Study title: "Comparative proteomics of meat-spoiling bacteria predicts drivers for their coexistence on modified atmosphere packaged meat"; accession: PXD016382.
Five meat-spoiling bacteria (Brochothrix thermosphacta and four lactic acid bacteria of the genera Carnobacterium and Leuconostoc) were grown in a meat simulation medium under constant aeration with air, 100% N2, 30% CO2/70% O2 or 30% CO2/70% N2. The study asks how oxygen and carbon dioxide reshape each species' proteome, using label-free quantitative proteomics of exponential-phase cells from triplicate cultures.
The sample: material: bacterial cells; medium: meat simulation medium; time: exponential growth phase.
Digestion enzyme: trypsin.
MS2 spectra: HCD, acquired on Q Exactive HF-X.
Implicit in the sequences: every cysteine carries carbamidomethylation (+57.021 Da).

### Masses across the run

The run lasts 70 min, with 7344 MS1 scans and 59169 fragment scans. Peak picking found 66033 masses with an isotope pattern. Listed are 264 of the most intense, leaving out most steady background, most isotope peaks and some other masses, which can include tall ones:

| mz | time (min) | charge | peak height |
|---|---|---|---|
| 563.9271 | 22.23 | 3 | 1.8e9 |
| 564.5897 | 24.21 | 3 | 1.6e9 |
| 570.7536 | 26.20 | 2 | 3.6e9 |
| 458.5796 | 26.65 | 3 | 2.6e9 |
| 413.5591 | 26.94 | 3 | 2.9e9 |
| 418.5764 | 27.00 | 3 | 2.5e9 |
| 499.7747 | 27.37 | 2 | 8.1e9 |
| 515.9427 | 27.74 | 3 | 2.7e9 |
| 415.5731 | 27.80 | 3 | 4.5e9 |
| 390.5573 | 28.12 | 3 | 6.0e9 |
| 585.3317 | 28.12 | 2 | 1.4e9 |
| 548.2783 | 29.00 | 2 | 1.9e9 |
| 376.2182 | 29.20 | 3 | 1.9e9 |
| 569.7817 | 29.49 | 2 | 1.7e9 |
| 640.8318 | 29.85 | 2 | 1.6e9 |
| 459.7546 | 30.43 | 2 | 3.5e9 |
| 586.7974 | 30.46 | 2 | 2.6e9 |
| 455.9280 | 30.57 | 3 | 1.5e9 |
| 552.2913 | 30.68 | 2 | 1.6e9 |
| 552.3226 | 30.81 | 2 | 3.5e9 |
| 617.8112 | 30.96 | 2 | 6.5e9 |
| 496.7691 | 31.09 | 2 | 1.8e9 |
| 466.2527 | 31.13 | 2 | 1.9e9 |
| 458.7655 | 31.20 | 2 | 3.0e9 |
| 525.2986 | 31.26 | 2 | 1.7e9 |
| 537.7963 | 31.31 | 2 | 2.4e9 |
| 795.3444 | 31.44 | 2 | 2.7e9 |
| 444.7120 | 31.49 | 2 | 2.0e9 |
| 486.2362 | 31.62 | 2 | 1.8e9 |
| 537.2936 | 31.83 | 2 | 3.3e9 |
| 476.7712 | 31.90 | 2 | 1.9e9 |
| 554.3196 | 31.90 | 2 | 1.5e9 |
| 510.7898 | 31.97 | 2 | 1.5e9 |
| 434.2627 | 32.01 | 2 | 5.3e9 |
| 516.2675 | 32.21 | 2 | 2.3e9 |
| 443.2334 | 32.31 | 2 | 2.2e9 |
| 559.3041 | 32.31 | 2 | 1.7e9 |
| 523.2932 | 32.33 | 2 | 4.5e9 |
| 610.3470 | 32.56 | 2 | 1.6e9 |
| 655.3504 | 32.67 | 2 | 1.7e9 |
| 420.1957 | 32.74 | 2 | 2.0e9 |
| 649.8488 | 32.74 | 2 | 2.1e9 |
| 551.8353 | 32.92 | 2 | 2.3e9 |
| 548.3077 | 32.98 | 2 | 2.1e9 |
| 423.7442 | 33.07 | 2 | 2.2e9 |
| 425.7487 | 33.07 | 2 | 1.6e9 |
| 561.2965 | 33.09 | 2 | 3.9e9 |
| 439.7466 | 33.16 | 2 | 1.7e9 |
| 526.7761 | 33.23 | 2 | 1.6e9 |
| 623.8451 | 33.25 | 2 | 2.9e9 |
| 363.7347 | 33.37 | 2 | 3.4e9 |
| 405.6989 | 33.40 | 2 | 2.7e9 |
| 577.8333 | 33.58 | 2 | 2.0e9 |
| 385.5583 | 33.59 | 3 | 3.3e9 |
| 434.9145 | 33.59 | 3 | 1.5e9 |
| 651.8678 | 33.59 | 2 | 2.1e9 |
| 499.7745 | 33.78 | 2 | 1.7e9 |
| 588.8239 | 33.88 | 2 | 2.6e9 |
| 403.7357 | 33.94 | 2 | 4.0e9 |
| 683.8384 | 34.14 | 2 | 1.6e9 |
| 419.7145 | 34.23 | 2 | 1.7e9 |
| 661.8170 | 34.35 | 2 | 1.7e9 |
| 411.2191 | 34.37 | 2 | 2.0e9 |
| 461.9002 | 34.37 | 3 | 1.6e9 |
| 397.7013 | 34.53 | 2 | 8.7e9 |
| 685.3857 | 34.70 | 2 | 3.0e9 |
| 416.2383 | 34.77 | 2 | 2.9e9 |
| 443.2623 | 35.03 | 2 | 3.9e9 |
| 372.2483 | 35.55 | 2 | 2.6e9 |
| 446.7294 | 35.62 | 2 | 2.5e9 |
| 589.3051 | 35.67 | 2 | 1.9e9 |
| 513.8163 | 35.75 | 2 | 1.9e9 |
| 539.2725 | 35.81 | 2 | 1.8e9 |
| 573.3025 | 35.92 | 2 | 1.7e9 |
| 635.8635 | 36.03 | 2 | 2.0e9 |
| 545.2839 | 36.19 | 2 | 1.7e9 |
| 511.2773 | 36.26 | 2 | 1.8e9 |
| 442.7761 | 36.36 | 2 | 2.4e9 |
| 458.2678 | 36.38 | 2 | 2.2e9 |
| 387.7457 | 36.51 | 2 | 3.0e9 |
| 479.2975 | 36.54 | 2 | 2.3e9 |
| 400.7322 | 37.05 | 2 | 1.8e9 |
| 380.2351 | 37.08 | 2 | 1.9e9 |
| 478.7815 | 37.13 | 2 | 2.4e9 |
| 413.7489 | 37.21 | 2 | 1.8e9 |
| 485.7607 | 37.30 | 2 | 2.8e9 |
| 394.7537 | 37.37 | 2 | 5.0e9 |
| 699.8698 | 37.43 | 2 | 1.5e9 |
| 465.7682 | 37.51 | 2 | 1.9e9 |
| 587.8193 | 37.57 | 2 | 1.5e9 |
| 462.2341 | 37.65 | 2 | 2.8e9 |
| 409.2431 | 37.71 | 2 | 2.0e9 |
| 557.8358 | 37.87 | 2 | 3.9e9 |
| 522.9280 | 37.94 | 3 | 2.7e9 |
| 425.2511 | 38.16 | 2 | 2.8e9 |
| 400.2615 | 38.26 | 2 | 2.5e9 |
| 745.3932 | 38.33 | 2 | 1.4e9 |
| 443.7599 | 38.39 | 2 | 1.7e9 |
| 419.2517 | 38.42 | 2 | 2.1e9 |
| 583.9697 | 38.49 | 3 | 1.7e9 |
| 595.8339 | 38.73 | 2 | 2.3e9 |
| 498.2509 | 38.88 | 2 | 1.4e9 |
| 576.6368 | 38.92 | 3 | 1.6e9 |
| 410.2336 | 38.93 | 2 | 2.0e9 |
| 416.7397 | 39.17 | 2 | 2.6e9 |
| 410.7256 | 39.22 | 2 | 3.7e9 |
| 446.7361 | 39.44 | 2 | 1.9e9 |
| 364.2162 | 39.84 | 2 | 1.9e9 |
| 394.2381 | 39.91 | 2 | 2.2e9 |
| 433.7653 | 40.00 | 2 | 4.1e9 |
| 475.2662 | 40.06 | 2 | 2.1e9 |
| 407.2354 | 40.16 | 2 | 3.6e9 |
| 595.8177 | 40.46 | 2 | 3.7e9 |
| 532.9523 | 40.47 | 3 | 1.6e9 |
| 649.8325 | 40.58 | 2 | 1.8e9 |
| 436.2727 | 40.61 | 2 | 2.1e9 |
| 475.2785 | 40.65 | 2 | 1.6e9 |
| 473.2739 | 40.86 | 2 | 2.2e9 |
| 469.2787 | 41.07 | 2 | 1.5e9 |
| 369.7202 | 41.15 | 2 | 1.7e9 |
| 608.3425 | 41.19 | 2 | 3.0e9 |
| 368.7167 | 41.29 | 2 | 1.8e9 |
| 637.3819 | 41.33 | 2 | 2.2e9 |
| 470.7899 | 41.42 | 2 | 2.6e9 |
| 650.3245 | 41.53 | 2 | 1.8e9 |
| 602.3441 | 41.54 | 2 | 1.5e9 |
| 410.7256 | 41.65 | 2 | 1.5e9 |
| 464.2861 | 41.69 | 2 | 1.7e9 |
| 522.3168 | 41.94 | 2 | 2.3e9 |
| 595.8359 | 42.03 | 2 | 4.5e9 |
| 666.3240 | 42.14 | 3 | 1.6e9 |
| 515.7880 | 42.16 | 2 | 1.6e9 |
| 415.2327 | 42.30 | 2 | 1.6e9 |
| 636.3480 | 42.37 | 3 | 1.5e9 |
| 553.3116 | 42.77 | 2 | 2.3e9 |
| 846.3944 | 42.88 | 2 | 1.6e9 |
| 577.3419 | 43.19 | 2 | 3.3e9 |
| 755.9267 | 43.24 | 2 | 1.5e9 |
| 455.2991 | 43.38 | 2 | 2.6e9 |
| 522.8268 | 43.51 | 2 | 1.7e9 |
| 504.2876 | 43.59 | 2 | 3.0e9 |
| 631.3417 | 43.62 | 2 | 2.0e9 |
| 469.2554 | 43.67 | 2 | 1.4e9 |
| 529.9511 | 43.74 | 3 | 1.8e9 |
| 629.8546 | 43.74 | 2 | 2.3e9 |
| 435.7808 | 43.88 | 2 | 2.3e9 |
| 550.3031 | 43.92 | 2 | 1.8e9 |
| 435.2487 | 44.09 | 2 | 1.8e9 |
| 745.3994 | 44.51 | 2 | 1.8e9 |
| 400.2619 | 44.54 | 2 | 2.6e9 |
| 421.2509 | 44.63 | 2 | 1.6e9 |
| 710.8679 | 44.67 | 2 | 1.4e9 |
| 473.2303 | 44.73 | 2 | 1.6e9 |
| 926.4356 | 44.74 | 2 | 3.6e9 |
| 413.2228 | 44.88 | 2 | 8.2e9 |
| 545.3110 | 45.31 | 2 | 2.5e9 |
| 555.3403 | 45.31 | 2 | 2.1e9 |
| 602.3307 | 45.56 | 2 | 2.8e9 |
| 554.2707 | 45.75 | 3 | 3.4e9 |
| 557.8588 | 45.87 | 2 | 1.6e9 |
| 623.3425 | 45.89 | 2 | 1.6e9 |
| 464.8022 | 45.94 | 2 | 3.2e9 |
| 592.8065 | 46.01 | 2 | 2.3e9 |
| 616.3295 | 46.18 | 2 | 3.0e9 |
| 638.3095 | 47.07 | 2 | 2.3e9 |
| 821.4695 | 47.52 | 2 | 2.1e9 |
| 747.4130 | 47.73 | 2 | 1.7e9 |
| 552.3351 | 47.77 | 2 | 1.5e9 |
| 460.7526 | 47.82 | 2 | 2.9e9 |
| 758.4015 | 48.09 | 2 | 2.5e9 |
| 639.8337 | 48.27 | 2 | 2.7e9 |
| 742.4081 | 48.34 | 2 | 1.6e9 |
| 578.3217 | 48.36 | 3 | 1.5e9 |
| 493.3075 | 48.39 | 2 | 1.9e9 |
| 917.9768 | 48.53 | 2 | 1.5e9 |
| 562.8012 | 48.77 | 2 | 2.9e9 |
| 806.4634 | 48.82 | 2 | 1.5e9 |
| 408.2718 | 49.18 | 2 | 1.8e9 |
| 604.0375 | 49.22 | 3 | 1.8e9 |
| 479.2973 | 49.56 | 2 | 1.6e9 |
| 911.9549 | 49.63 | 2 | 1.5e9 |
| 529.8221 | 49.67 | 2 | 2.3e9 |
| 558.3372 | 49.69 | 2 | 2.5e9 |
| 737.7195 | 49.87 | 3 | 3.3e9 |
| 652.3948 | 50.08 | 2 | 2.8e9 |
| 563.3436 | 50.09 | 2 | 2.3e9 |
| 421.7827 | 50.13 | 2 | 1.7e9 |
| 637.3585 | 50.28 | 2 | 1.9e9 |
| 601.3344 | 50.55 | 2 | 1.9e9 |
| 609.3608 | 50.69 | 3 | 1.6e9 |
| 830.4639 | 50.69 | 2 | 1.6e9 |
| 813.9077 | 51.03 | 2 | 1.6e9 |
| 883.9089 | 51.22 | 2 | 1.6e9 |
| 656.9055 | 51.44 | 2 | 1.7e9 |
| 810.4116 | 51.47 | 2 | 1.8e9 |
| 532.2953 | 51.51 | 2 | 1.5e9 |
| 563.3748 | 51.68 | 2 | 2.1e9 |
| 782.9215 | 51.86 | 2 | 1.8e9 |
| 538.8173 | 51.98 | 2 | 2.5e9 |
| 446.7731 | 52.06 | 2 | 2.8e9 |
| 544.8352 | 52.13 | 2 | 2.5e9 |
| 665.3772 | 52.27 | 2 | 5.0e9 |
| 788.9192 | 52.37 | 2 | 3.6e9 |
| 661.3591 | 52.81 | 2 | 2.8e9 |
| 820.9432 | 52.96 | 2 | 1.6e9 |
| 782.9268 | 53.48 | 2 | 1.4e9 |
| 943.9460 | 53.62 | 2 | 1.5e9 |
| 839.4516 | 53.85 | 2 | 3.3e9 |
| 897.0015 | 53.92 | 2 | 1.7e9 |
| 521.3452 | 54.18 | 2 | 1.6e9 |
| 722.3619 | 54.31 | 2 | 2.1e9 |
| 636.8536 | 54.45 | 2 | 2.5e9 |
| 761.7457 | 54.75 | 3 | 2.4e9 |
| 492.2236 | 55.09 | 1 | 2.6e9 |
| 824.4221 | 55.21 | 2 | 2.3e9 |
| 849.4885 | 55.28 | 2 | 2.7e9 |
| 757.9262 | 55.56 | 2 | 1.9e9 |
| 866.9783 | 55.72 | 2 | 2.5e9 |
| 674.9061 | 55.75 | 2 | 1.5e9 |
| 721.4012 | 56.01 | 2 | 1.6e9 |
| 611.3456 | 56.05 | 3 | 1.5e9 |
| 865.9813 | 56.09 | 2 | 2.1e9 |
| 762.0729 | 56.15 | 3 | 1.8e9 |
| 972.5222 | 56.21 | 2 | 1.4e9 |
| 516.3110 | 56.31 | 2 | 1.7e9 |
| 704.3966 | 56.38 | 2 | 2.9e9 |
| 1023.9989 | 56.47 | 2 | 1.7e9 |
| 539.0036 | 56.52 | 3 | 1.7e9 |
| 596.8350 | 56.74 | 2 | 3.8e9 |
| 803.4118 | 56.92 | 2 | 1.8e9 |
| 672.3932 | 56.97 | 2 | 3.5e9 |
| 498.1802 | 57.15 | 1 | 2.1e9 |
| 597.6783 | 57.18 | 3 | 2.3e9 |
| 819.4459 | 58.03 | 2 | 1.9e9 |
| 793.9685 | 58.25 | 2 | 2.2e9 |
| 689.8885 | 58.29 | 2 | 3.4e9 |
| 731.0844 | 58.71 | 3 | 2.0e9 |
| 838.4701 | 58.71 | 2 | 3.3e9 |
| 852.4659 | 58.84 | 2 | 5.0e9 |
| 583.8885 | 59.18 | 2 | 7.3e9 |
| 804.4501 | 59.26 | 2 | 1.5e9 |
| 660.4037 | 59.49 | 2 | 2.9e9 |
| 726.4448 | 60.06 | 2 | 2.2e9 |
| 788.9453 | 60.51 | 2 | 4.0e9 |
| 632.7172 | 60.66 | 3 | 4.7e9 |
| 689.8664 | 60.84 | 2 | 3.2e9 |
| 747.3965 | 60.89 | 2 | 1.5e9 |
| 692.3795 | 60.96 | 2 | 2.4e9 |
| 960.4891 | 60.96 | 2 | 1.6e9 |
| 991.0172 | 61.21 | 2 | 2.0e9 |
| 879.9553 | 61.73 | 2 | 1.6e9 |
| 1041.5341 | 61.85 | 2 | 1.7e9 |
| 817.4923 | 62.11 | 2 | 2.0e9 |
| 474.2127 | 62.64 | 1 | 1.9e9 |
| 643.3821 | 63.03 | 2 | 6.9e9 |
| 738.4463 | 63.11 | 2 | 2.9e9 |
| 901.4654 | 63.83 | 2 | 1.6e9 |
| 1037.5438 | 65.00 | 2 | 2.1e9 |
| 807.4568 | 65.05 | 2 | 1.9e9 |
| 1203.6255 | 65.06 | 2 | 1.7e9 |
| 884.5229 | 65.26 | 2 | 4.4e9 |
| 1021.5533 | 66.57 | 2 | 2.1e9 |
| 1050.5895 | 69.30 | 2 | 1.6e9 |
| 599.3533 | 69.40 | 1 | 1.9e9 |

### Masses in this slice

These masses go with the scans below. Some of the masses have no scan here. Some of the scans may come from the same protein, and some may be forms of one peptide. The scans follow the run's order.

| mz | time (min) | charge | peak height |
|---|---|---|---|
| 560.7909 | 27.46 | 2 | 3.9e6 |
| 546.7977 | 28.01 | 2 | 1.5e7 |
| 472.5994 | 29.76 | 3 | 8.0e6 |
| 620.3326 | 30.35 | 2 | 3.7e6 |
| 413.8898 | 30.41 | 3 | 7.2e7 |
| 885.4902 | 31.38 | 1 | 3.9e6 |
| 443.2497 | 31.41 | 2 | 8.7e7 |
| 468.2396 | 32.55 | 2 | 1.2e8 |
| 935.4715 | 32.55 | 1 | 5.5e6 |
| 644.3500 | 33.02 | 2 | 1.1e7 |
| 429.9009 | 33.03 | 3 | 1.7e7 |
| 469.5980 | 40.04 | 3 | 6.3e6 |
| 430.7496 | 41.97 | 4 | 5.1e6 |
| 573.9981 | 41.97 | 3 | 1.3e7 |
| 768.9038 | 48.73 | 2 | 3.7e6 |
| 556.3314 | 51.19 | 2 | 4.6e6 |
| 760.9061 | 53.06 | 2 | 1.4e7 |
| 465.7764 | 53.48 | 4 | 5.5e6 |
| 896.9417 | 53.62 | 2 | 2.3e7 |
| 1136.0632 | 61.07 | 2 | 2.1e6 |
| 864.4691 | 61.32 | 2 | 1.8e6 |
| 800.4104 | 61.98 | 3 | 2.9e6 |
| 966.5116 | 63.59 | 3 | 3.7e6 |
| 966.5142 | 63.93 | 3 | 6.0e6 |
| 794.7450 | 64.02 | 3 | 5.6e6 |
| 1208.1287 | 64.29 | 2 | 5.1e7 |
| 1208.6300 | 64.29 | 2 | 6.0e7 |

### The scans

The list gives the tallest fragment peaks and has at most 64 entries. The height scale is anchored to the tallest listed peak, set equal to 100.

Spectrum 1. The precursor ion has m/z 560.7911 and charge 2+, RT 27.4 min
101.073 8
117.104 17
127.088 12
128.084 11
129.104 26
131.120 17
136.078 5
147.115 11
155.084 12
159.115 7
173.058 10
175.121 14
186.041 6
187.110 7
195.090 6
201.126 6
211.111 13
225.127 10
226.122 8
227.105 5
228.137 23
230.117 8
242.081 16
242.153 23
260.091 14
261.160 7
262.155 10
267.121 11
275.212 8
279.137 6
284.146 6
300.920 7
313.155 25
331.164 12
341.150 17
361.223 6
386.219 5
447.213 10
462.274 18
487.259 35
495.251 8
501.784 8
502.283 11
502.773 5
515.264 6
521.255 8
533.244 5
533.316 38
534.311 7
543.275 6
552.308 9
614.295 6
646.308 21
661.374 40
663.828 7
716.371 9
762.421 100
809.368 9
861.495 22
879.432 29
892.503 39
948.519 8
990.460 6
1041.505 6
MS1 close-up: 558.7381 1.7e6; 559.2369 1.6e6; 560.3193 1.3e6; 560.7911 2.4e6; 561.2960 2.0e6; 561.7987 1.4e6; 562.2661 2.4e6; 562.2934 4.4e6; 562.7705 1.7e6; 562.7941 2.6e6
Peak identities:
175.121 y1
262.155 y2
361.223 y3
462.274 y4
533.316 y5
661.374 y6
762.421 y7
861.495 y8
948.519 y9
173.058 b2
260.091 b3
242.081 b3-H2O
341.150 b4-H2O
101.073 imm Q
Possible peptides:
  GN(+0.98)SVTQATVSR - 98%
From: Arginine repressor (argR, A0A1D2LVQ4)

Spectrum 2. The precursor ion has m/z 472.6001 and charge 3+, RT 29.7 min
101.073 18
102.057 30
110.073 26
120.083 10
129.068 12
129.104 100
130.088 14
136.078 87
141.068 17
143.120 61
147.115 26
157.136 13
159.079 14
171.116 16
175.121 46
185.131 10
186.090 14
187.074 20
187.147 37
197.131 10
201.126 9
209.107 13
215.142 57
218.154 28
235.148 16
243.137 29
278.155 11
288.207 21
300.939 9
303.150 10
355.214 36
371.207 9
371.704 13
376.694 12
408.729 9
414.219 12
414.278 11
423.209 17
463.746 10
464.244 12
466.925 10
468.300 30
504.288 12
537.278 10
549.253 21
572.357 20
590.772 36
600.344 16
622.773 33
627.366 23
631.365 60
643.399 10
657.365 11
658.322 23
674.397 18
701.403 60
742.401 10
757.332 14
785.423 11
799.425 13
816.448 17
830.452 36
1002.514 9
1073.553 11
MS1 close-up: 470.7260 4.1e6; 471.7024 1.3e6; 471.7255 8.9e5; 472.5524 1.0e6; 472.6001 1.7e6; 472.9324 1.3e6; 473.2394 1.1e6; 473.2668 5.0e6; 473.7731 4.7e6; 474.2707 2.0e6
Peak identities:
147.115 y1
218.154 y2
355.214 y3
468.300 y4
631.365 y5
816.448 y7
408.729 y7^2
1002.514 y9
1073.553 y10
537.278 y10^2
414.278 b4
600.344 b6
657.365 b7
785.423 b8
129.104 y1-H2O
130.088 y1-NH3
201.126 y2-NH3
742.401 y6-NH3
371.704 y6-NH3^2
799.425 y7-NH3
464.244 y8-H2O^2
466.925 parent-NH3^3
414.219 internal YLH
101.073 imm Q
102.057 imm E
110.073 imm H
136.078 imm Y
Possible peptides:
  KTLAGEGQYLHAK - 99%
From: Pseudouridine synthase (rluD, A0A1D2LDF9)

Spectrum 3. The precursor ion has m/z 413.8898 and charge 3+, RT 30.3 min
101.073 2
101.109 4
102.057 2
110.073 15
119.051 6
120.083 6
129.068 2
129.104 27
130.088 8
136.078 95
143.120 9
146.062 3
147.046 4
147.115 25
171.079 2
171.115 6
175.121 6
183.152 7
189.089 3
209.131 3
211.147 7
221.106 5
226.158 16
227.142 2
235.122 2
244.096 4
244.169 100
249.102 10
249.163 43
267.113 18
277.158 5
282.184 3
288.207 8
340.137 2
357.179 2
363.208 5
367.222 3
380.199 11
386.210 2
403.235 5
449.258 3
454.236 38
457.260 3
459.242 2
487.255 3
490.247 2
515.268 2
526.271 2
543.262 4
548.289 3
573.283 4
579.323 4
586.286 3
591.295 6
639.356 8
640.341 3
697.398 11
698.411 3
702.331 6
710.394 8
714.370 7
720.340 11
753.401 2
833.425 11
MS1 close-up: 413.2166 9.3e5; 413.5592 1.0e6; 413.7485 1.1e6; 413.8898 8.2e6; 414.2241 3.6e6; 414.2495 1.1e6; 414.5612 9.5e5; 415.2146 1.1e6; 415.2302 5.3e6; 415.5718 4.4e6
Peak identities:
147.115 y1
244.169 y2
487.255 y5
697.398 y7
277.158 b2
543.262 b4
753.401 b6
129.104 y1-H2O
130.088 y1-NH3
226.158 y2-H2O
227.142 y2-NH3
249.163 a2
515.268 a4
101.073 internal AG-CO
129.068 internal AG
183.152 internal PL-CO
211.147 internal PL
235.122 internal HP
244.096 internal AGD
249.102 internal EH-H2O
267.113 internal EH
282.184 internal PLA
357.179 internal LAGD
380.199 internal IEH
454.236 internal PLAGD
101.109 imm K
102.057 imm E
110.073 imm H
136.078 imm Y
Possible peptides:
  YIEHPLAGDPK - 98%
From: Pseudouridine synthase (rluD, A0A1D2LDF9)

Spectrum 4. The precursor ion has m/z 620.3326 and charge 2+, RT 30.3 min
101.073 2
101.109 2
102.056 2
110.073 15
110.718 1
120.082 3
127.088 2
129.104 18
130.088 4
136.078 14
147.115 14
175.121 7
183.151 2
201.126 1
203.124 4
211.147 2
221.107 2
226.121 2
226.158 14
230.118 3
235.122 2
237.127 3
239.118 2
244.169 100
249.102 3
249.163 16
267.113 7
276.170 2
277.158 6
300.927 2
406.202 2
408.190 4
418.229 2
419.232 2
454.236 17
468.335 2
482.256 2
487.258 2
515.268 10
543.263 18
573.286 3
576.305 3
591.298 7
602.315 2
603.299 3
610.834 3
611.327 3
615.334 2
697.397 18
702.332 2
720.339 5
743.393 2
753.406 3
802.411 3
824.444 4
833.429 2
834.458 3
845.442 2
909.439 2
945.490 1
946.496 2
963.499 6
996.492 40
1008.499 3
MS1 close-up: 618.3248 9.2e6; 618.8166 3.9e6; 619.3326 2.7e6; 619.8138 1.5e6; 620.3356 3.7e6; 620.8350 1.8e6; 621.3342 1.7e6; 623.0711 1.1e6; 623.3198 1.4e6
Same neutral mass as scan 3, at another charge and at about the same time. Recurring here: scan 3's b2, b4, b6, y1, y2, y5 and y7.
Peak identities:
147.115 y1
244.169 y2
487.258 y5
697.397 y7
834.458 y8
963.499 y9
482.256 y9^2
277.158 b2
406.202 b3
543.263 b4
753.406 b6
824.444 b7
996.492 b9
129.104 y1-H2O
130.088 y1-NH3
226.158 y2-H2O
945.490 y9-H2O
249.163 a2
515.268 a4
611.327 parent-H2O^2
183.151 internal PL-CO
211.147 internal PL
235.122 internal HP
239.118 internal EH-CO
249.102 internal EH-H2O
267.113 internal EH
454.236 internal PLAGD
101.109 imm K
102.056 imm E
110.073 imm H
136.078 imm Y
Possible peptides:
  YIEHPLAGDPK - 99%
From: Pseudouridine synthase (rluD, A0A1D2LDF9)

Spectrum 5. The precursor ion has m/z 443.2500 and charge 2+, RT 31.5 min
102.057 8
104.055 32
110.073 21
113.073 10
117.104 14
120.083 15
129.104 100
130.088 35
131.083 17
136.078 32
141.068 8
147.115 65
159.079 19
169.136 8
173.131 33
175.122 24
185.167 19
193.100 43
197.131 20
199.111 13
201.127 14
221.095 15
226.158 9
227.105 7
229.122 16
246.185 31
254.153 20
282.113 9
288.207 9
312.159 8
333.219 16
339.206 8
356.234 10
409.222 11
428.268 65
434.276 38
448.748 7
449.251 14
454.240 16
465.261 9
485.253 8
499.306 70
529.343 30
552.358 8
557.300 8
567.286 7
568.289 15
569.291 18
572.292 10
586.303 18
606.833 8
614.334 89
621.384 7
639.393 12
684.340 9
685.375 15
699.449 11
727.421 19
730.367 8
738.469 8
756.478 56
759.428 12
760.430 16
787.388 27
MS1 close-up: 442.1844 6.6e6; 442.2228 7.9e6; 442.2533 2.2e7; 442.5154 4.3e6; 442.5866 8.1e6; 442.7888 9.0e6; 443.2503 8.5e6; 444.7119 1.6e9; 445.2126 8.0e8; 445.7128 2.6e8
Peak identities:
175.122 y1
428.268 y4
499.306 y5
614.334 y6
727.421 y7
159.079 b2
141.068 b2-H2O
254.153 b3-H2O
131.083 a2
Possible peptides:
  GTIDAPVGR - 99%
From: Pseudouridine synthase (rluD, A0A1D2LDF9)

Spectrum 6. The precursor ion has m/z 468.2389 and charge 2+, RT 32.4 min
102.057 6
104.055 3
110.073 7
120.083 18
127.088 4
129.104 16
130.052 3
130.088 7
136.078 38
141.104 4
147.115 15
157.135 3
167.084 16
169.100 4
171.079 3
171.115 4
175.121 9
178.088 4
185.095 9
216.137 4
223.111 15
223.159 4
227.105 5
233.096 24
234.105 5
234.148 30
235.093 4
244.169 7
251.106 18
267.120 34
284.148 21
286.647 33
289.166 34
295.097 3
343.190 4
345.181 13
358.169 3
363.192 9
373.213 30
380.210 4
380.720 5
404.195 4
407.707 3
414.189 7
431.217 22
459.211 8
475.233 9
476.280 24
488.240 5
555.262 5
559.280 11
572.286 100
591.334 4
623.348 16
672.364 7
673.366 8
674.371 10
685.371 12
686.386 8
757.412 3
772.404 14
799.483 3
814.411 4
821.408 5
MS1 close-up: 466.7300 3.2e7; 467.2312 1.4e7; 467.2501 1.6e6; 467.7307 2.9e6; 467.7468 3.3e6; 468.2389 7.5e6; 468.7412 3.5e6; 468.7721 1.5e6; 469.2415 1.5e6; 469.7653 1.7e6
Peak identities:
175.121 y1
289.166 y2
404.195 y3
475.233 y4
572.286 y5
286.647 y5^2
685.371 y6
343.190 y6^2
772.404 y7
251.106 b2
555.262 y5-NH3
233.096 b2-H2O
223.111 a2
141.104 internal PA-CO
169.100 internal PA
136.078 imm Y
Possible peptides:
  YSLPADNR - 99%
From: Arginine repressor (argR, A0A1D2LVQ4)

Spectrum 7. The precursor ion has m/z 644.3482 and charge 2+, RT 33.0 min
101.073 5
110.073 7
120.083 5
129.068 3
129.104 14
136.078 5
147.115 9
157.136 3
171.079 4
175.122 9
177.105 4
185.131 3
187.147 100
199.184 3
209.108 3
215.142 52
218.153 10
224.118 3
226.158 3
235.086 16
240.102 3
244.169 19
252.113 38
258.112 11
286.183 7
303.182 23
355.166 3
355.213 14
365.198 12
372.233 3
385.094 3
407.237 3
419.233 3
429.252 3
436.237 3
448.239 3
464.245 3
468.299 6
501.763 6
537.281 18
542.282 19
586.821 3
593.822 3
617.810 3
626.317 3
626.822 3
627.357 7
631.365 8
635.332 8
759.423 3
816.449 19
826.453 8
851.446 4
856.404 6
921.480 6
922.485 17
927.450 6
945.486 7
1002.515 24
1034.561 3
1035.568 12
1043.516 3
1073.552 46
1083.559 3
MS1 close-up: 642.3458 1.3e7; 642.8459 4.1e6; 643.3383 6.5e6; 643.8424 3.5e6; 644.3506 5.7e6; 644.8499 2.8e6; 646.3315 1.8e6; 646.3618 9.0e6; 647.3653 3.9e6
Relative to scan 2, the neutral mass is about 128.10 Da lighter. Shared peaks include scan 2's y2, y3, y4, y5, y7, y9, y10 and y10^2. Shifted by that mass: that scan's b4 to 286.183 (b3 here).
Peak identities:
147.115 y1
218.153 y2
355.213 y3
468.299 y4
631.365 y5
759.423 y6
816.449 y7
945.486 y8
1002.515 y9
501.763 y9^2
1073.552 y10
537.281 y10^2
593.822 y11^2
215.142 b2
286.183 b3
129.104 y1-H2O
464.245 y8-H2O^2
187.147 a2
129.068 internal AG
157.136 internal LA-CO
185.131 internal LA
209.108 internal HA
240.102 internal AGE-H2O
258.112 internal AGE
542.282 internal QYLH
101.073 imm Q
110.073 imm H
136.078 imm Y
Possible peptides:
  TLAGEGQYLHAK - 99%
From: Pseudouridine synthase (rluD, A0A1D2LDF9)

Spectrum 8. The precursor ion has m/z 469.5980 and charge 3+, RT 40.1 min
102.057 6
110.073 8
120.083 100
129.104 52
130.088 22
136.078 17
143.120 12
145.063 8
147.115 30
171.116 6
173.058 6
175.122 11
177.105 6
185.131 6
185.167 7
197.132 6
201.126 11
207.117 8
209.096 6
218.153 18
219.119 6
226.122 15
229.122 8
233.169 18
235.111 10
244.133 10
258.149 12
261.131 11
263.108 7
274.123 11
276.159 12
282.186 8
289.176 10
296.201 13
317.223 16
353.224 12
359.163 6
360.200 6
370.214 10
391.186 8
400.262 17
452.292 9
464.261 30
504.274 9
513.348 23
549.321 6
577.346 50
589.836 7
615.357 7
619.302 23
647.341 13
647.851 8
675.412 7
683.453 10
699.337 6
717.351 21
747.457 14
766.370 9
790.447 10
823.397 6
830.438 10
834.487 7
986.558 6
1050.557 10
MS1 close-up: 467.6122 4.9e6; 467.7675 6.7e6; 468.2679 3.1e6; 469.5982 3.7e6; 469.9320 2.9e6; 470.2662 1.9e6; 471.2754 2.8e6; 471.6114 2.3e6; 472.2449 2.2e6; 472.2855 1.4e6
Peak identities:
147.115 y1
218.153 y2
317.223 y3
464.261 y4
577.346 y5
289.176 y5^2
747.457 y7
834.487 y8
1050.557 y10
589.836 y11^2
229.122 b2
717.351 b7
830.438 b8
129.104 y1-H2O
130.088 y1-NH3
400.262 y4-CH4SO
513.348 y5-CH4SO
683.453 y7-CH4SO
699.337 b7-H2O
201.126 a2
258.149 internal SGL
359.163 internal DKD
360.200 internal LM(+15.99)V
Possible peptides:
  IDKDTSGLLM(+15.99)VAK - 99%
From: Pseudouridine synthase (rluD, A0A1D2LDF9)

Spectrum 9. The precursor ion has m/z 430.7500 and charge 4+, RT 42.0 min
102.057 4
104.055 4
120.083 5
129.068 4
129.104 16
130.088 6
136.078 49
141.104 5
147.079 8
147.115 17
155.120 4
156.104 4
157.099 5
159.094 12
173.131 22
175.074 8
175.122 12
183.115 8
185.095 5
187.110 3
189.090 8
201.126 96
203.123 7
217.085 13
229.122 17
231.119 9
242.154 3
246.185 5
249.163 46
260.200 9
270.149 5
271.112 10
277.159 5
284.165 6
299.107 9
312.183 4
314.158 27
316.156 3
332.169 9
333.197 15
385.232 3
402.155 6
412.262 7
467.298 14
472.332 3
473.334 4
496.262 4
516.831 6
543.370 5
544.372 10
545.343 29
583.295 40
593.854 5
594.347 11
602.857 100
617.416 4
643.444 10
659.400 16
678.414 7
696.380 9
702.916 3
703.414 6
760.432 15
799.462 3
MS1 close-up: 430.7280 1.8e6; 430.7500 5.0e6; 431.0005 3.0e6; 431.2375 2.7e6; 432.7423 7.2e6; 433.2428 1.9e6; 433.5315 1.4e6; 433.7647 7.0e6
Peak identities:
175.122 y1
312.183 y2
678.414 y6
467.298 y8^2
516.831 y9^2
545.343 y10^2
602.857 y11^2
659.400 y12^2
702.916 y13^2
229.122 b2
316.156 b3
594.347 y11-NH3^2
201.126 a2
Possible peptides:
  DLSSIN(+0.98)GVVRPGIVHR - 99%
From: Pseudouridine synthase (rluD, A0A1D2LDF9)

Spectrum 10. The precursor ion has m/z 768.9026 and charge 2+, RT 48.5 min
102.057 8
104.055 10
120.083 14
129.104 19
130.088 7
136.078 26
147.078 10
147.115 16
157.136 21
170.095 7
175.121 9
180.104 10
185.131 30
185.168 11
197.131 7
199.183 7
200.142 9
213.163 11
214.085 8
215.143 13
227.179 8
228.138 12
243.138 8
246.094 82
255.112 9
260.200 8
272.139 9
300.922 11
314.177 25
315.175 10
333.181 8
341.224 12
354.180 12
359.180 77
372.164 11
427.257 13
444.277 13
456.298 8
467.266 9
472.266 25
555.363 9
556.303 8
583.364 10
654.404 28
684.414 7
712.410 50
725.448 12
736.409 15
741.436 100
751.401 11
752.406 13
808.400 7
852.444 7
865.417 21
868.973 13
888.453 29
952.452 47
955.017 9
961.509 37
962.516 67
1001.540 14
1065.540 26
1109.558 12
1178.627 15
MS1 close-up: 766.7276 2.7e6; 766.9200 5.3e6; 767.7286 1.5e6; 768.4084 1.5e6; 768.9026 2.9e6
Peak identities:
147.115 y1
333.181 y3
808.400 y8
865.417 y9
952.452 y10
1065.540 y11
1178.627 y12
246.094 b2
359.180 b3
472.266 b4
129.104 y1-H2O
130.088 y1-NH3
888.453 y10-CH4SO
1001.540 y11-CH4SO
341.224 internal NIL
102.057 imm E
104.055 imm M
Possible peptides:
  MNILISGGTGM(+15.99)IGEK - 99%
From: Putative nucleotide- or NAD- binding protein (Epimerase family protein YfhF) (BTBSAS_260007, A0A2X0QIS7)

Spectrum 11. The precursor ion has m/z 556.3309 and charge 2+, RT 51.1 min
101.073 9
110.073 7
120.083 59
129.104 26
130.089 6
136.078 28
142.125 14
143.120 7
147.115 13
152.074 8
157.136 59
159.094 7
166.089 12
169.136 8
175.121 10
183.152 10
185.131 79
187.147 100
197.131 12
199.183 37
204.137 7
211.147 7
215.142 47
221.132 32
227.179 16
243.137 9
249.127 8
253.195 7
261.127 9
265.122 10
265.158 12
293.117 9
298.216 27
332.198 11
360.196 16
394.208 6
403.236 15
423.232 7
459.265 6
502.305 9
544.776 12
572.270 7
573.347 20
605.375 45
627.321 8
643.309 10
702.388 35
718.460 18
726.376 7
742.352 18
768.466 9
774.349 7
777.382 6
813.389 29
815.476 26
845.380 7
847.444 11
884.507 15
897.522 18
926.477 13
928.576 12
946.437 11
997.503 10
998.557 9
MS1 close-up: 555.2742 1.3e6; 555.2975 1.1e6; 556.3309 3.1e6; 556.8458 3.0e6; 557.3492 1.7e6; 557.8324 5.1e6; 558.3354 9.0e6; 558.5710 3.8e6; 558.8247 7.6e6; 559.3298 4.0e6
Peak identities: -
Possible peptides: not identified

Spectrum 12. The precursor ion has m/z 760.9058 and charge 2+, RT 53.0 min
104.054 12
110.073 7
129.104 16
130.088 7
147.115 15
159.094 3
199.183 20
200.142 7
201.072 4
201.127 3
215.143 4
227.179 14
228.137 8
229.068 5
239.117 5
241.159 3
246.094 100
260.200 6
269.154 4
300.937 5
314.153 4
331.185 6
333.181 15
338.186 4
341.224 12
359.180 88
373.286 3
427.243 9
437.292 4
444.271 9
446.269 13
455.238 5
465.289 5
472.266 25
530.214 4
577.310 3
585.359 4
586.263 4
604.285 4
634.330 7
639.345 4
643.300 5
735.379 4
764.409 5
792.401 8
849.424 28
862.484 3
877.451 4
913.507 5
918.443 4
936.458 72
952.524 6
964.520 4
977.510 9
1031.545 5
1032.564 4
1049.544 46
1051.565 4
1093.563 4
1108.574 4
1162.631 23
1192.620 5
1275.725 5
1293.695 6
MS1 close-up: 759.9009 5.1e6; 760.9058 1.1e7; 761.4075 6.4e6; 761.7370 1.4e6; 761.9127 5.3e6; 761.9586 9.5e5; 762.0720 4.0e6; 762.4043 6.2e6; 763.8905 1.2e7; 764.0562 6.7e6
Compared with scan 10, this peptide measures about 15.99 Da lighter. Recurring here: that scan's b2, b3, b4, y1 and y3. Shifted by that mass: that scan's y8 to 792.401, y9 to 849.424, y10 to 936.458, y11 to 1049.544, y12 to 1162.631.
Peak identities:
147.115 y1
333.181 y3
446.269 y4
577.310 y5
634.330 y6
735.379 y7
792.401 y8
849.424 y9
936.458 y10
1049.544 y11
1162.631 y12
1275.725 y13
246.094 b2
359.180 b3
472.266 b4
129.104 y1-H2O
130.088 y1-NH3
918.443 y10-H2O
229.068 b2-NH3
455.238 b4-NH3
331.185 a3
444.271 a4
199.183 internal IL-CO
200.142 internal NI-CO
201.127 internal IS
227.179 internal IL
228.137 internal NI
341.224 internal NIL
104.054 imm M
Possible peptides:
  MNILISGGTGMIGEK - 99%
From: Putative nucleotide- or NAD- binding protein (Epimerase family protein YfhF) (BTBSAS_260007, A0A2X0QIS7)

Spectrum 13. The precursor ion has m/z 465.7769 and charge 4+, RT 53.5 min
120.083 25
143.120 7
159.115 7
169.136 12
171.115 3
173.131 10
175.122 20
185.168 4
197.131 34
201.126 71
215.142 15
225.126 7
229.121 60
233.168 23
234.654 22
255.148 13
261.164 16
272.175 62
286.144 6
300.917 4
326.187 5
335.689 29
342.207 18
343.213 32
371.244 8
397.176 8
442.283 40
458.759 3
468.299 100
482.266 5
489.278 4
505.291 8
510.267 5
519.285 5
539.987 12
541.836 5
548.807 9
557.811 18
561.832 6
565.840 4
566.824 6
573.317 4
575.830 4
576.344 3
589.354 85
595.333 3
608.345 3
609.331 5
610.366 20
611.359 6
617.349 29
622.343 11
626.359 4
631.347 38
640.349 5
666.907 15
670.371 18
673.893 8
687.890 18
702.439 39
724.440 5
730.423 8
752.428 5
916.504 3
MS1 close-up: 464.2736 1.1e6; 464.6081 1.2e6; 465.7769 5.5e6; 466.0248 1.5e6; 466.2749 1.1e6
Peak identities:
175.122 y1
272.175 y2
371.244 y3
468.299 y4
234.654 y4^2
541.836 y9^2
610.366 y10^2
666.907 y11^2
539.987 y14^3
640.349 b11^2
255.148 y2-NH3
225.126 b2-H2O
397.176 b4-H2O
510.267 b5-H2O
916.504 b8-H2O
458.759 b8-H2O^2
557.811 b10-H2O^2
631.347 b11-H2O^2
687.890 b12-H2O^2
215.142 a2
286.144 internal LGD
342.207 internal DIL
120.083 imm F
Possible peptides:
  ELGDILHRPTFIPVPR - 99%
From: Putative nucleotide- or NAD- binding protein (Epimerase family protein YfhF) (BTBSAS_260007, A0A2X0QIS7)

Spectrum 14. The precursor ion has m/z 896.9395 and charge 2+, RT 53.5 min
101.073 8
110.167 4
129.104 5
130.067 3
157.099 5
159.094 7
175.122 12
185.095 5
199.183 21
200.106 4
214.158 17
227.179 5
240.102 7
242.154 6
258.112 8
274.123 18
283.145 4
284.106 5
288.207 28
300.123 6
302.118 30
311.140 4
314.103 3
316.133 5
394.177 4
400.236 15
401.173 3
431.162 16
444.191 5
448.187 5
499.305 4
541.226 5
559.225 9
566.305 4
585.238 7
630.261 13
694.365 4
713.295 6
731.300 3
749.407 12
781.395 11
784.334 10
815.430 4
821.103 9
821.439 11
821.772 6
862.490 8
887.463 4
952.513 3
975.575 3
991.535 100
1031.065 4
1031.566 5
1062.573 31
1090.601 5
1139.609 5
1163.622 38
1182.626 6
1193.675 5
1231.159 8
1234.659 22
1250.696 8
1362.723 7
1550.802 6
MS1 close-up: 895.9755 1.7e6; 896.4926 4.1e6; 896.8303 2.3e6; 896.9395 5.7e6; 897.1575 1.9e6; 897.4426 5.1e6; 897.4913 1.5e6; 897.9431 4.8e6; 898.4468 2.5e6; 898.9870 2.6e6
Peak identities:
175.122 y1
288.207 y2
566.305 y4
694.365 y5
781.395 y6
991.535 y8
1062.573 y9
1163.622 y10
1234.659 y11
1362.723 y12
302.118 b2
431.162 b3
559.225 b4
630.261 b5
284.106 b2-H2O
713.295 b6-H2O
784.334 b7-H2O
274.123 a2
200.106 internal QA
240.102 internal EQ-H2O
258.112 internal EQ
316.133 internal WE
444.191 internal WEQ
101.073 imm Q
159.094 imm W
Possible peptides:
  DWEQATAPLSQYDIR - 99%
From: Putative nucleotide- or NAD- binding protein (Epimerase family protein YfhF) (BTBSAS_260007, A0A2X0QIS7)
Looks chimeric with: LIPSDTGTITLNNEKDIISYVPQR (3+), giving b2 227.179, y3 400.236, y4 499.305, y6 749.407, y7 862.490, y8 975.575, y9 1090.601

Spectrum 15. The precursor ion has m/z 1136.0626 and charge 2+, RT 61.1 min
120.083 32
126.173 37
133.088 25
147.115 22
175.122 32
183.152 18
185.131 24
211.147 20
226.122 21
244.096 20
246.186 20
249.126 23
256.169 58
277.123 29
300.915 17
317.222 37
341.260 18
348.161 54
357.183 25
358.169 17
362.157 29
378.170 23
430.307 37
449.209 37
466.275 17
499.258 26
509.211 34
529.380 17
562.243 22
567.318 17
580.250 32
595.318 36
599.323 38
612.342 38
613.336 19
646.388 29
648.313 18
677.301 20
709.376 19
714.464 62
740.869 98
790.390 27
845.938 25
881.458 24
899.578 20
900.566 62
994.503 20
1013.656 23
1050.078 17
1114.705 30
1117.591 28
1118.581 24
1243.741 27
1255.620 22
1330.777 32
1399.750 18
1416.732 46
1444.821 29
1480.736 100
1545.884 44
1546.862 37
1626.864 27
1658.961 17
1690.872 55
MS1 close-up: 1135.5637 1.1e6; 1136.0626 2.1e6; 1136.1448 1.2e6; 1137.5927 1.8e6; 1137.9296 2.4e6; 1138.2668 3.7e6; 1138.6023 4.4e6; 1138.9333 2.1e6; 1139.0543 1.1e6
Peak identities:
175.122 y1
994.503 y8
1255.620 y10
1480.736 y12
740.869 y12^2
1690.872 y14
845.938 y14^2
881.458 y15^2
509.211 b4
580.250 b5
677.301 b6
790.390 b7
1416.732 y12-CH4SO
1626.864 y14-CH4SO
362.157 b3-H2O
562.243 b5-H2O
348.161 internal FEA
378.170 internal TFE
449.209 internal TFEA
120.083 imm F
Possible peptides:
  MTFEAPLPQNFTDM(+15.99)IETLR with an M+1 precursor - 90%
From: Pseudouridine synthase (rluD, A0A1D2LDF9)

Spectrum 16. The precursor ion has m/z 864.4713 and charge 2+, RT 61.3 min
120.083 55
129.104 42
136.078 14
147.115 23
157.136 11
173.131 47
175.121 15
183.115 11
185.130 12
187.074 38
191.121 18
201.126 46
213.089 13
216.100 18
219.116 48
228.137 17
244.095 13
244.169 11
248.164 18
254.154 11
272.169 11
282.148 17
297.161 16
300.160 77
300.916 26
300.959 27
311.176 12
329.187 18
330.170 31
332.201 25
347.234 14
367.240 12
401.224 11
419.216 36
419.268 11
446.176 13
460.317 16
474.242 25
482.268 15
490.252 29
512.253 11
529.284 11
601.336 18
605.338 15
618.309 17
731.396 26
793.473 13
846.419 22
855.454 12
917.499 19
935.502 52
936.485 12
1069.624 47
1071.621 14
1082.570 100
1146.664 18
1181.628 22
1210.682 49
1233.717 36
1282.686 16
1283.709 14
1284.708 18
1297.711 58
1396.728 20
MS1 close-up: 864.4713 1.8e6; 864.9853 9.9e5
Peak identities:
147.115 y1
248.164 y2
347.234 y3
460.317 y4
935.502 y9
1082.570 y10
1181.628 y11
1282.686 y12
1396.728 y13
219.116 b2
332.201 b3
129.104 y1-H2O
529.284 b5-H2O
191.121 a2
855.454 parent-H2O^2
311.176 internal INT-H2O
329.187 internal INT
120.083 imm F
Possible peptides:
  FAINTVFGESAMLVTK - 99%
From: Putative nucleotide- or NAD- binding protein (Epimerase family protein YfhF) (BTBSAS_260007, A0A2X0QIS7)

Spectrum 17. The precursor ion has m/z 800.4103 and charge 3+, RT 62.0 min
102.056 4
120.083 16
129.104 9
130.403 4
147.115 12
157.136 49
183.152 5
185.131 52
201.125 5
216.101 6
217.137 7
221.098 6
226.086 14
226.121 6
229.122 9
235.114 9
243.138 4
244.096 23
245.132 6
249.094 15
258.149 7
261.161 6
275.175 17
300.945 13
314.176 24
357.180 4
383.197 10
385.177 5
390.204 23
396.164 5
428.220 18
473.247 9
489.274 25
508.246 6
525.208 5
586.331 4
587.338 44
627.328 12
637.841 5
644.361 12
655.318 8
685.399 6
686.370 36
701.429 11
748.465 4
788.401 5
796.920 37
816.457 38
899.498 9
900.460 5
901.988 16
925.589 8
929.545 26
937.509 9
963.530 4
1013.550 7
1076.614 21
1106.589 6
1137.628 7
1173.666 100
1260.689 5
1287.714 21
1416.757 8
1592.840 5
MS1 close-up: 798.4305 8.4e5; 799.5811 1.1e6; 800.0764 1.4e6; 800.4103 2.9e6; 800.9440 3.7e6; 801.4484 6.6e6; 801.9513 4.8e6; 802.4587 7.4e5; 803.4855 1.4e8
Peak identities:
147.115 y1
1592.840 y13
796.920 y13^2
901.988 y15^2
937.509 y16^2
249.094 b2
396.164 b3
525.208 b4
129.104 y1-H2O
788.401 y13-NH3^2
221.098 a2
102.056 imm E
120.083 imm F
Possible peptides:
  M(+15.99)TFEAPLPQNFTDMIETLRK with an M+1 precursor - 90%
From: Pseudouridine synthase (rluD, A0A1D2LDF9)

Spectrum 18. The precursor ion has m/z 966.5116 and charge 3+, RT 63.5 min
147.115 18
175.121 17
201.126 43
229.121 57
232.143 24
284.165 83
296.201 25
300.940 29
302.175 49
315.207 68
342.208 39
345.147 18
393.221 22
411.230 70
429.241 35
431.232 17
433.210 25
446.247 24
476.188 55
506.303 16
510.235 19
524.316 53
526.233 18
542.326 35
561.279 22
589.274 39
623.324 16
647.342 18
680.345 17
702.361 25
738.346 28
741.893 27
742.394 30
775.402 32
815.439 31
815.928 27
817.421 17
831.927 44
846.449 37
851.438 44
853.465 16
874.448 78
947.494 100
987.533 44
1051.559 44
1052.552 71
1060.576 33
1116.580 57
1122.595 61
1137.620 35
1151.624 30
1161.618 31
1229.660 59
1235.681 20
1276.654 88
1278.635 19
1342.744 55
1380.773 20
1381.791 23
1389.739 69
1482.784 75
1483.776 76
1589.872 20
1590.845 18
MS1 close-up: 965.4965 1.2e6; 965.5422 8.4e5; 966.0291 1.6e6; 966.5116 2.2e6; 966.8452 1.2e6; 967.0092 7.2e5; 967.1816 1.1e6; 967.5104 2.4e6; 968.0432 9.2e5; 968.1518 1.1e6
Peak identities:
147.115 y1
623.324 y5
738.346 y6
851.438 y7
1051.559 y9
1122.595 y10
1235.681 y11
1137.620 b10
831.927 b16^2
947.494 y8-NH3
342.208 internal LID
429.241 internal SLID
526.233 internal PGN(+0.98)ANA
Possible peptides:
  VNNTLIMHTLPGN(+0.98)ANAIASLIDNSQFK - 50%
  VNNTLIMHTLPGNAN(+0.98)AIASLIDNSQFK - 30%
  something else - 20%
From: Arginine repressor (argR, A0A1D2LVQ4), if the peptide is right

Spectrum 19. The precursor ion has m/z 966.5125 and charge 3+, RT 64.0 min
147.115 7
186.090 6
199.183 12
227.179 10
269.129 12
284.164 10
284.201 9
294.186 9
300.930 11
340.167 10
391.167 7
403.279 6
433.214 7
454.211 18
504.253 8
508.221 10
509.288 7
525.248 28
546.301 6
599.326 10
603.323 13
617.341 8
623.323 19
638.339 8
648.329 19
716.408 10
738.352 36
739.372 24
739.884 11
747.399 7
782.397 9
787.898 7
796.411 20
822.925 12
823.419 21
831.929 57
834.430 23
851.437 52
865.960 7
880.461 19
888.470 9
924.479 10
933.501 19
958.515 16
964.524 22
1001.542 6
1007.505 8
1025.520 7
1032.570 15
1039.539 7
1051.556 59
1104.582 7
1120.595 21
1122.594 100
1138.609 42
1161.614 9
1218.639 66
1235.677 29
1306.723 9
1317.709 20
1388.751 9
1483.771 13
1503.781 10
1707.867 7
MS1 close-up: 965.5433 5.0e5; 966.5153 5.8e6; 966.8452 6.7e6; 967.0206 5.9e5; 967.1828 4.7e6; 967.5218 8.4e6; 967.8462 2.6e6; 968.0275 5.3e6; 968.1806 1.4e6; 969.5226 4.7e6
Peak identities:
147.115 y1
294.186 y2
623.323 y5
738.352 y6
851.437 y7
964.524 y8
1051.556 y9
1122.594 y10
1235.677 y11
1306.723 y12
880.461 y17^2
924.479 b8
1025.520 b9
1138.609 b10
796.411 b15^2
831.929 b16^2
888.470 b17^2
1104.582 y10-H2O
1007.505 b9-H2O
1120.595 b10-H2O
1218.639 b11-NH3
638.339 b12-NH3^2
787.898 b15-NH3^2
822.925 b16-H2O^2
823.419 b16-NH3^2
186.090 internal NA
199.183 internal LI-CO
227.179 internal LI
269.129 internal PGN
340.167 internal PGNA
454.211 internal PGNAN
525.248 internal PGNANA
Possible peptides:
  VN(+0.98)NTLIMHTLPGNANAIASLIDNSQFK - 60%
  VNN(+0.98)TLIMHTLPGNANAIASLIDNSQFK - 35%
From: Arginine repressor (argR, A0A1D2LVQ4)

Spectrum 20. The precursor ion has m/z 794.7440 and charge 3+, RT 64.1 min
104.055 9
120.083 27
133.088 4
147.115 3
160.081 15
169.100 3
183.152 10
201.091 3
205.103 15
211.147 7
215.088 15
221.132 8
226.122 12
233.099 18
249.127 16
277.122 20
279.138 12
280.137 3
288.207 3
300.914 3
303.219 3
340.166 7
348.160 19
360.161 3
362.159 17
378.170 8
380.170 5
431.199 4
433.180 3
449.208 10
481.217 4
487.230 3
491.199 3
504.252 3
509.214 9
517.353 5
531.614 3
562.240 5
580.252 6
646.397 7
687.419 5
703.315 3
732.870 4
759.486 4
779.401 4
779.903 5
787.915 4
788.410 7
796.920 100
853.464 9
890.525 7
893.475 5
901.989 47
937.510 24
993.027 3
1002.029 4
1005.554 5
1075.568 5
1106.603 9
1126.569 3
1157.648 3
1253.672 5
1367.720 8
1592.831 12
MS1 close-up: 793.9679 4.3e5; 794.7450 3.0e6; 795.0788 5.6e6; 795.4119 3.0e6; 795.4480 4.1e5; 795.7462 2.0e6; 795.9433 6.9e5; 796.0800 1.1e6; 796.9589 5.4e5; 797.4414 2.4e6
Peak identities:
147.115 y1
303.219 y2
517.353 y4
646.397 y5
759.486 y6
890.525 y7
1005.554 y8
1106.603 y9
1253.672 y10
1367.720 y11
1592.831 y13
796.920 y13^2
853.464 y14^2
901.989 y15^2
937.510 y16^2
1002.029 y17^2
1075.568 y18^2
233.099 b2
380.170 b3
509.214 b4
580.252 b5
787.915 y13-H2O^2
788.410 y13-NH3^2
893.475 y15-NH3^2
993.027 y17-H2O^2
215.088 b2-H2O
362.159 b3-H2O
491.199 b4-H2O
562.240 b5-H2O
205.103 a2
481.217 a4
169.100 internal AP
183.152 internal PL-CO
201.091 internal EA
211.147 internal PL
221.132 internal TF-CO
226.122 internal PQ
249.127 internal TF
277.122 internal FE
340.166 internal PQN
348.160 internal FEA
360.161 internal DMI
378.170 internal TFE
449.208 internal TFEA
703.315 internal PQNFTD
104.055 imm M
120.083 imm F
Possible peptides:
  MTFEAPLPQNFTDMIETLRK - 99%
From: Pseudouridine synthase (rluD, A0A1D2LDF9)

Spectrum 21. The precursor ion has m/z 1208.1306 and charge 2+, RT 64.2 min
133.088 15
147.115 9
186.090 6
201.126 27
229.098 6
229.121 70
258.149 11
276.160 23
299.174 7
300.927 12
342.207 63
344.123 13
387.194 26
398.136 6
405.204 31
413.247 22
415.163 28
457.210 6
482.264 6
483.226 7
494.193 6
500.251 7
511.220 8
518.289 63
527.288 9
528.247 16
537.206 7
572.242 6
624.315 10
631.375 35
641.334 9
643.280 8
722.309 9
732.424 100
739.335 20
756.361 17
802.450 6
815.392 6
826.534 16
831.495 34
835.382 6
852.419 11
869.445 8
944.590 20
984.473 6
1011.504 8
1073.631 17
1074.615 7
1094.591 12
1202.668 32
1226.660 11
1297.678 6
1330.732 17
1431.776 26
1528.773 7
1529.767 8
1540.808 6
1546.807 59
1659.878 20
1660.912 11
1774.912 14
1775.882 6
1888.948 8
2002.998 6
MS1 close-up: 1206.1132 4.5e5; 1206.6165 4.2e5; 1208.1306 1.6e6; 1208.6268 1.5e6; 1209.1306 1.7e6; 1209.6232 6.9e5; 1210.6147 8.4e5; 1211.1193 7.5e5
Peak identities:
147.115 y1
276.160 y2
405.204 y3
518.289 y4
631.375 y5
732.424 y6
831.495 y7
944.590 y8
1073.631 y9
1202.668 y10
1330.732 y11
1431.776 y12
1546.807 y13
1659.878 y14
1774.912 y15
1888.948 y16
2002.998 y17
229.121 b2
342.207 b3
413.247 b4
527.288 b5
641.334 b6
756.361 b7
869.445 b8
984.473 b9
258.149 y2-H2O
387.194 y3-H2O
1529.767 y13-NH3
624.315 b6-NH3
739.335 b7-NH3
852.419 b8-NH3
201.126 a2
186.090 internal AN
229.098 internal NN
299.174 internal IAN
344.123 internal NND
415.163 internal ANND
457.210 internal NNDI
Possible peptides:
  DLIANNDIDTQEELVTLLEEK - 99%
From: Arginine repressor (argR, A0A1D2LVQ4)

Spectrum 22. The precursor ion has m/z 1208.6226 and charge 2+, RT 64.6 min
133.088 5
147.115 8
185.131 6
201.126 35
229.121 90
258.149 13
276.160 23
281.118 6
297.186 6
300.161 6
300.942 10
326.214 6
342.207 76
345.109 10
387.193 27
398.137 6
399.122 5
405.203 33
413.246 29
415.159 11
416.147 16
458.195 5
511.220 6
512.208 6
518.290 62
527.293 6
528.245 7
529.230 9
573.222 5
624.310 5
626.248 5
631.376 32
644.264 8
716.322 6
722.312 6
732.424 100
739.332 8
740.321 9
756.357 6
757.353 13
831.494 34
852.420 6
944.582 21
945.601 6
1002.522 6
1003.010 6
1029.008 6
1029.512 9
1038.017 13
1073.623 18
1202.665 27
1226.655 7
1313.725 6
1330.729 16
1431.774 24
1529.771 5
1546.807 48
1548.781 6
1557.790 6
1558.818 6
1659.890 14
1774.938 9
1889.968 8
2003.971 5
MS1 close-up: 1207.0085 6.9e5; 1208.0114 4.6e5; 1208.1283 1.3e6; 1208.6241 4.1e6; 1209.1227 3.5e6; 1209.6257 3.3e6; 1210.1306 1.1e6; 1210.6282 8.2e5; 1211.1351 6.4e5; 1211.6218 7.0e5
Against scan 21, the neutral mass is about 0.98 Da heavier. Shared peaks include scan 21's y7, y8, y9, y10, y11, y12, y13 and y14. Moved by the same mass: scan 21's b7 to 757.353.
Peak identities:
147.115 y1
276.160 y2
405.203 y3
518.290 y4
631.376 y5
732.424 y6
831.494 y7
944.582 y8
1073.623 y9
1202.665 y10
1330.729 y11
1431.774 y12
1546.807 y13
1659.890 y14
1038.017 y18^2
229.121 b2
342.207 b3
413.246 b4
527.293 b5
757.353 b7
258.149 y2-H2O
387.193 y3-H2O
1529.771 y13-NH3
1029.008 y18-H2O^2
1029.512 y18-NH3^2
624.310 b6-H2O
739.332 b7-H2O
740.321 b7-NH3
852.420 b8-H2O
201.126 a2
185.131 internal IA
345.109 internal NN(+0.98)D
416.147 internal ANN(+0.98)D
458.195 internal NN(+0.98)DI
Possible peptides:
  DLIANN(+0.98)DIDTQEELVTLLEEK - 85%
  DLIAN(+0.98)NDIDTQEELVTLLEEK - 10%
From: Arginine repressor (argR, A0A1D2LVQ4)

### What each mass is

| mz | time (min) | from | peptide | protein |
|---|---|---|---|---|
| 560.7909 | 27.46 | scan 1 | GN(+0.98)SVTQATVSR | argR |
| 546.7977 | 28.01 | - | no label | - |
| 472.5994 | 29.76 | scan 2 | KTLAGEGQYLHAK | rluD |
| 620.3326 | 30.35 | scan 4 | YIEHPLAGDPK | rluD |
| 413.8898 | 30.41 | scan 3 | YIEHPLAGDPK | rluD |
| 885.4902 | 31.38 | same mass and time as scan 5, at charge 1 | GTIDAPVGR | rluD |
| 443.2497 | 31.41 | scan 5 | GTIDAPVGR | rluD |
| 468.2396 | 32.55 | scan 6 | YSLPADNR | argR |
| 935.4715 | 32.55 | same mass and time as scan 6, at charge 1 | YSLPADNR | argR |
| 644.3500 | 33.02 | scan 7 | TLAGEGQYLHAK | rluD |
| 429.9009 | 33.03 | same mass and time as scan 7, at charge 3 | TLAGEGQYLHAK | rluD |
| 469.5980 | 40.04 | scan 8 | IDKDTSGLLM(+15.99)VAK | rluD |
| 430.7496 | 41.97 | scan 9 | DLSSIN(+0.98)GVVRPGIVHR | rluD |
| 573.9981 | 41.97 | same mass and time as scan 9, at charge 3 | DLSSIN(+0.98)GVVRPGIVHR | rluD |
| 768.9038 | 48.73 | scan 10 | MNILISGGTGM(+15.99)IGEK | Putative nucleotide- or NAD- binding protein (Epimerase family protein YfhF) (A0A2X0QIS7) |
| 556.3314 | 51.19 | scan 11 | no label | - |
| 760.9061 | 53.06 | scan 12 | MNILISGGTGMIGEK | Putative nucleotide- or NAD- binding protein (Epimerase family protein YfhF) (A0A2X0QIS7) |
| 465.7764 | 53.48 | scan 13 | ELGDILHRPTFIPVPR | Putative nucleotide- or NAD- binding protein (Epimerase family protein YfhF) (A0A2X0QIS7) |
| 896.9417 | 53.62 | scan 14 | DWEQATAPLSQYDIR | Putative nucleotide- or NAD- binding protein (Epimerase family protein YfhF) (A0A2X0QIS7) |
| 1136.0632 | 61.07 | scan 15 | MTFEAPLPQNFTDM(+15.99)IETLR with an M+1 precursor | rluD |
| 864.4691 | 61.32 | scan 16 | FAINTVFGESAMLVTK | Putative nucleotide- or NAD- binding protein (Epimerase family protein YfhF) (A0A2X0QIS7) |
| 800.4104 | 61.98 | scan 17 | M(+15.99)TFEAPLPQNFTDMIETLRK with an M+1 precursor | rluD |
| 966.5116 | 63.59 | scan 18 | VNNTLIMHTLPGN(+0.98)ANAIASLIDNSQFK (uncertain) | argR, if the peptide is right |
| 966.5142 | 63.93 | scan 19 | VN(+0.98)NTLIMHTLPGNANAIASLIDNSQFK (site uncertain) | argR |
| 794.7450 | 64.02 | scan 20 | MTFEAPLPQNFTDMIETLRK | rluD |
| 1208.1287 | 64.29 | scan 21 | DLIANNDIDTQEELVTLLEEK | argR |
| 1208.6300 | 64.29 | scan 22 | DLIANN(+0.98)DIDTQEELVTLLEEK (site uncertain) | argR |

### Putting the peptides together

- Scans 1, 6, 19, 21 and 22: 4 peptides of Arginine repressor (argR, A0A1D2LVQ4). These scans cover residues 12-43, 62-69 and 90-116 of its 149 residues. Scan 18 may belong here too.
- Scans 2, 3, 4, 5, 7, 8, 9, 15, 17 and 20: 8 peptides of Pseudouridine synthase (rluD, A0A1D2LDF9). These scans cover residues 121-149, 183-191, 242-252, 257-269 and 282-301 of its 310 residues.
- Scans 10, 12, 13, 14 and 16: 4 peptides of Putative nucleotide- or NAD- binding protein (Epimerase family protein YfhF) (BTBSAS_260007, A0A2X0QIS7). These scans cover residues 1-15, 150-164 and 244-275 of its 306 residues.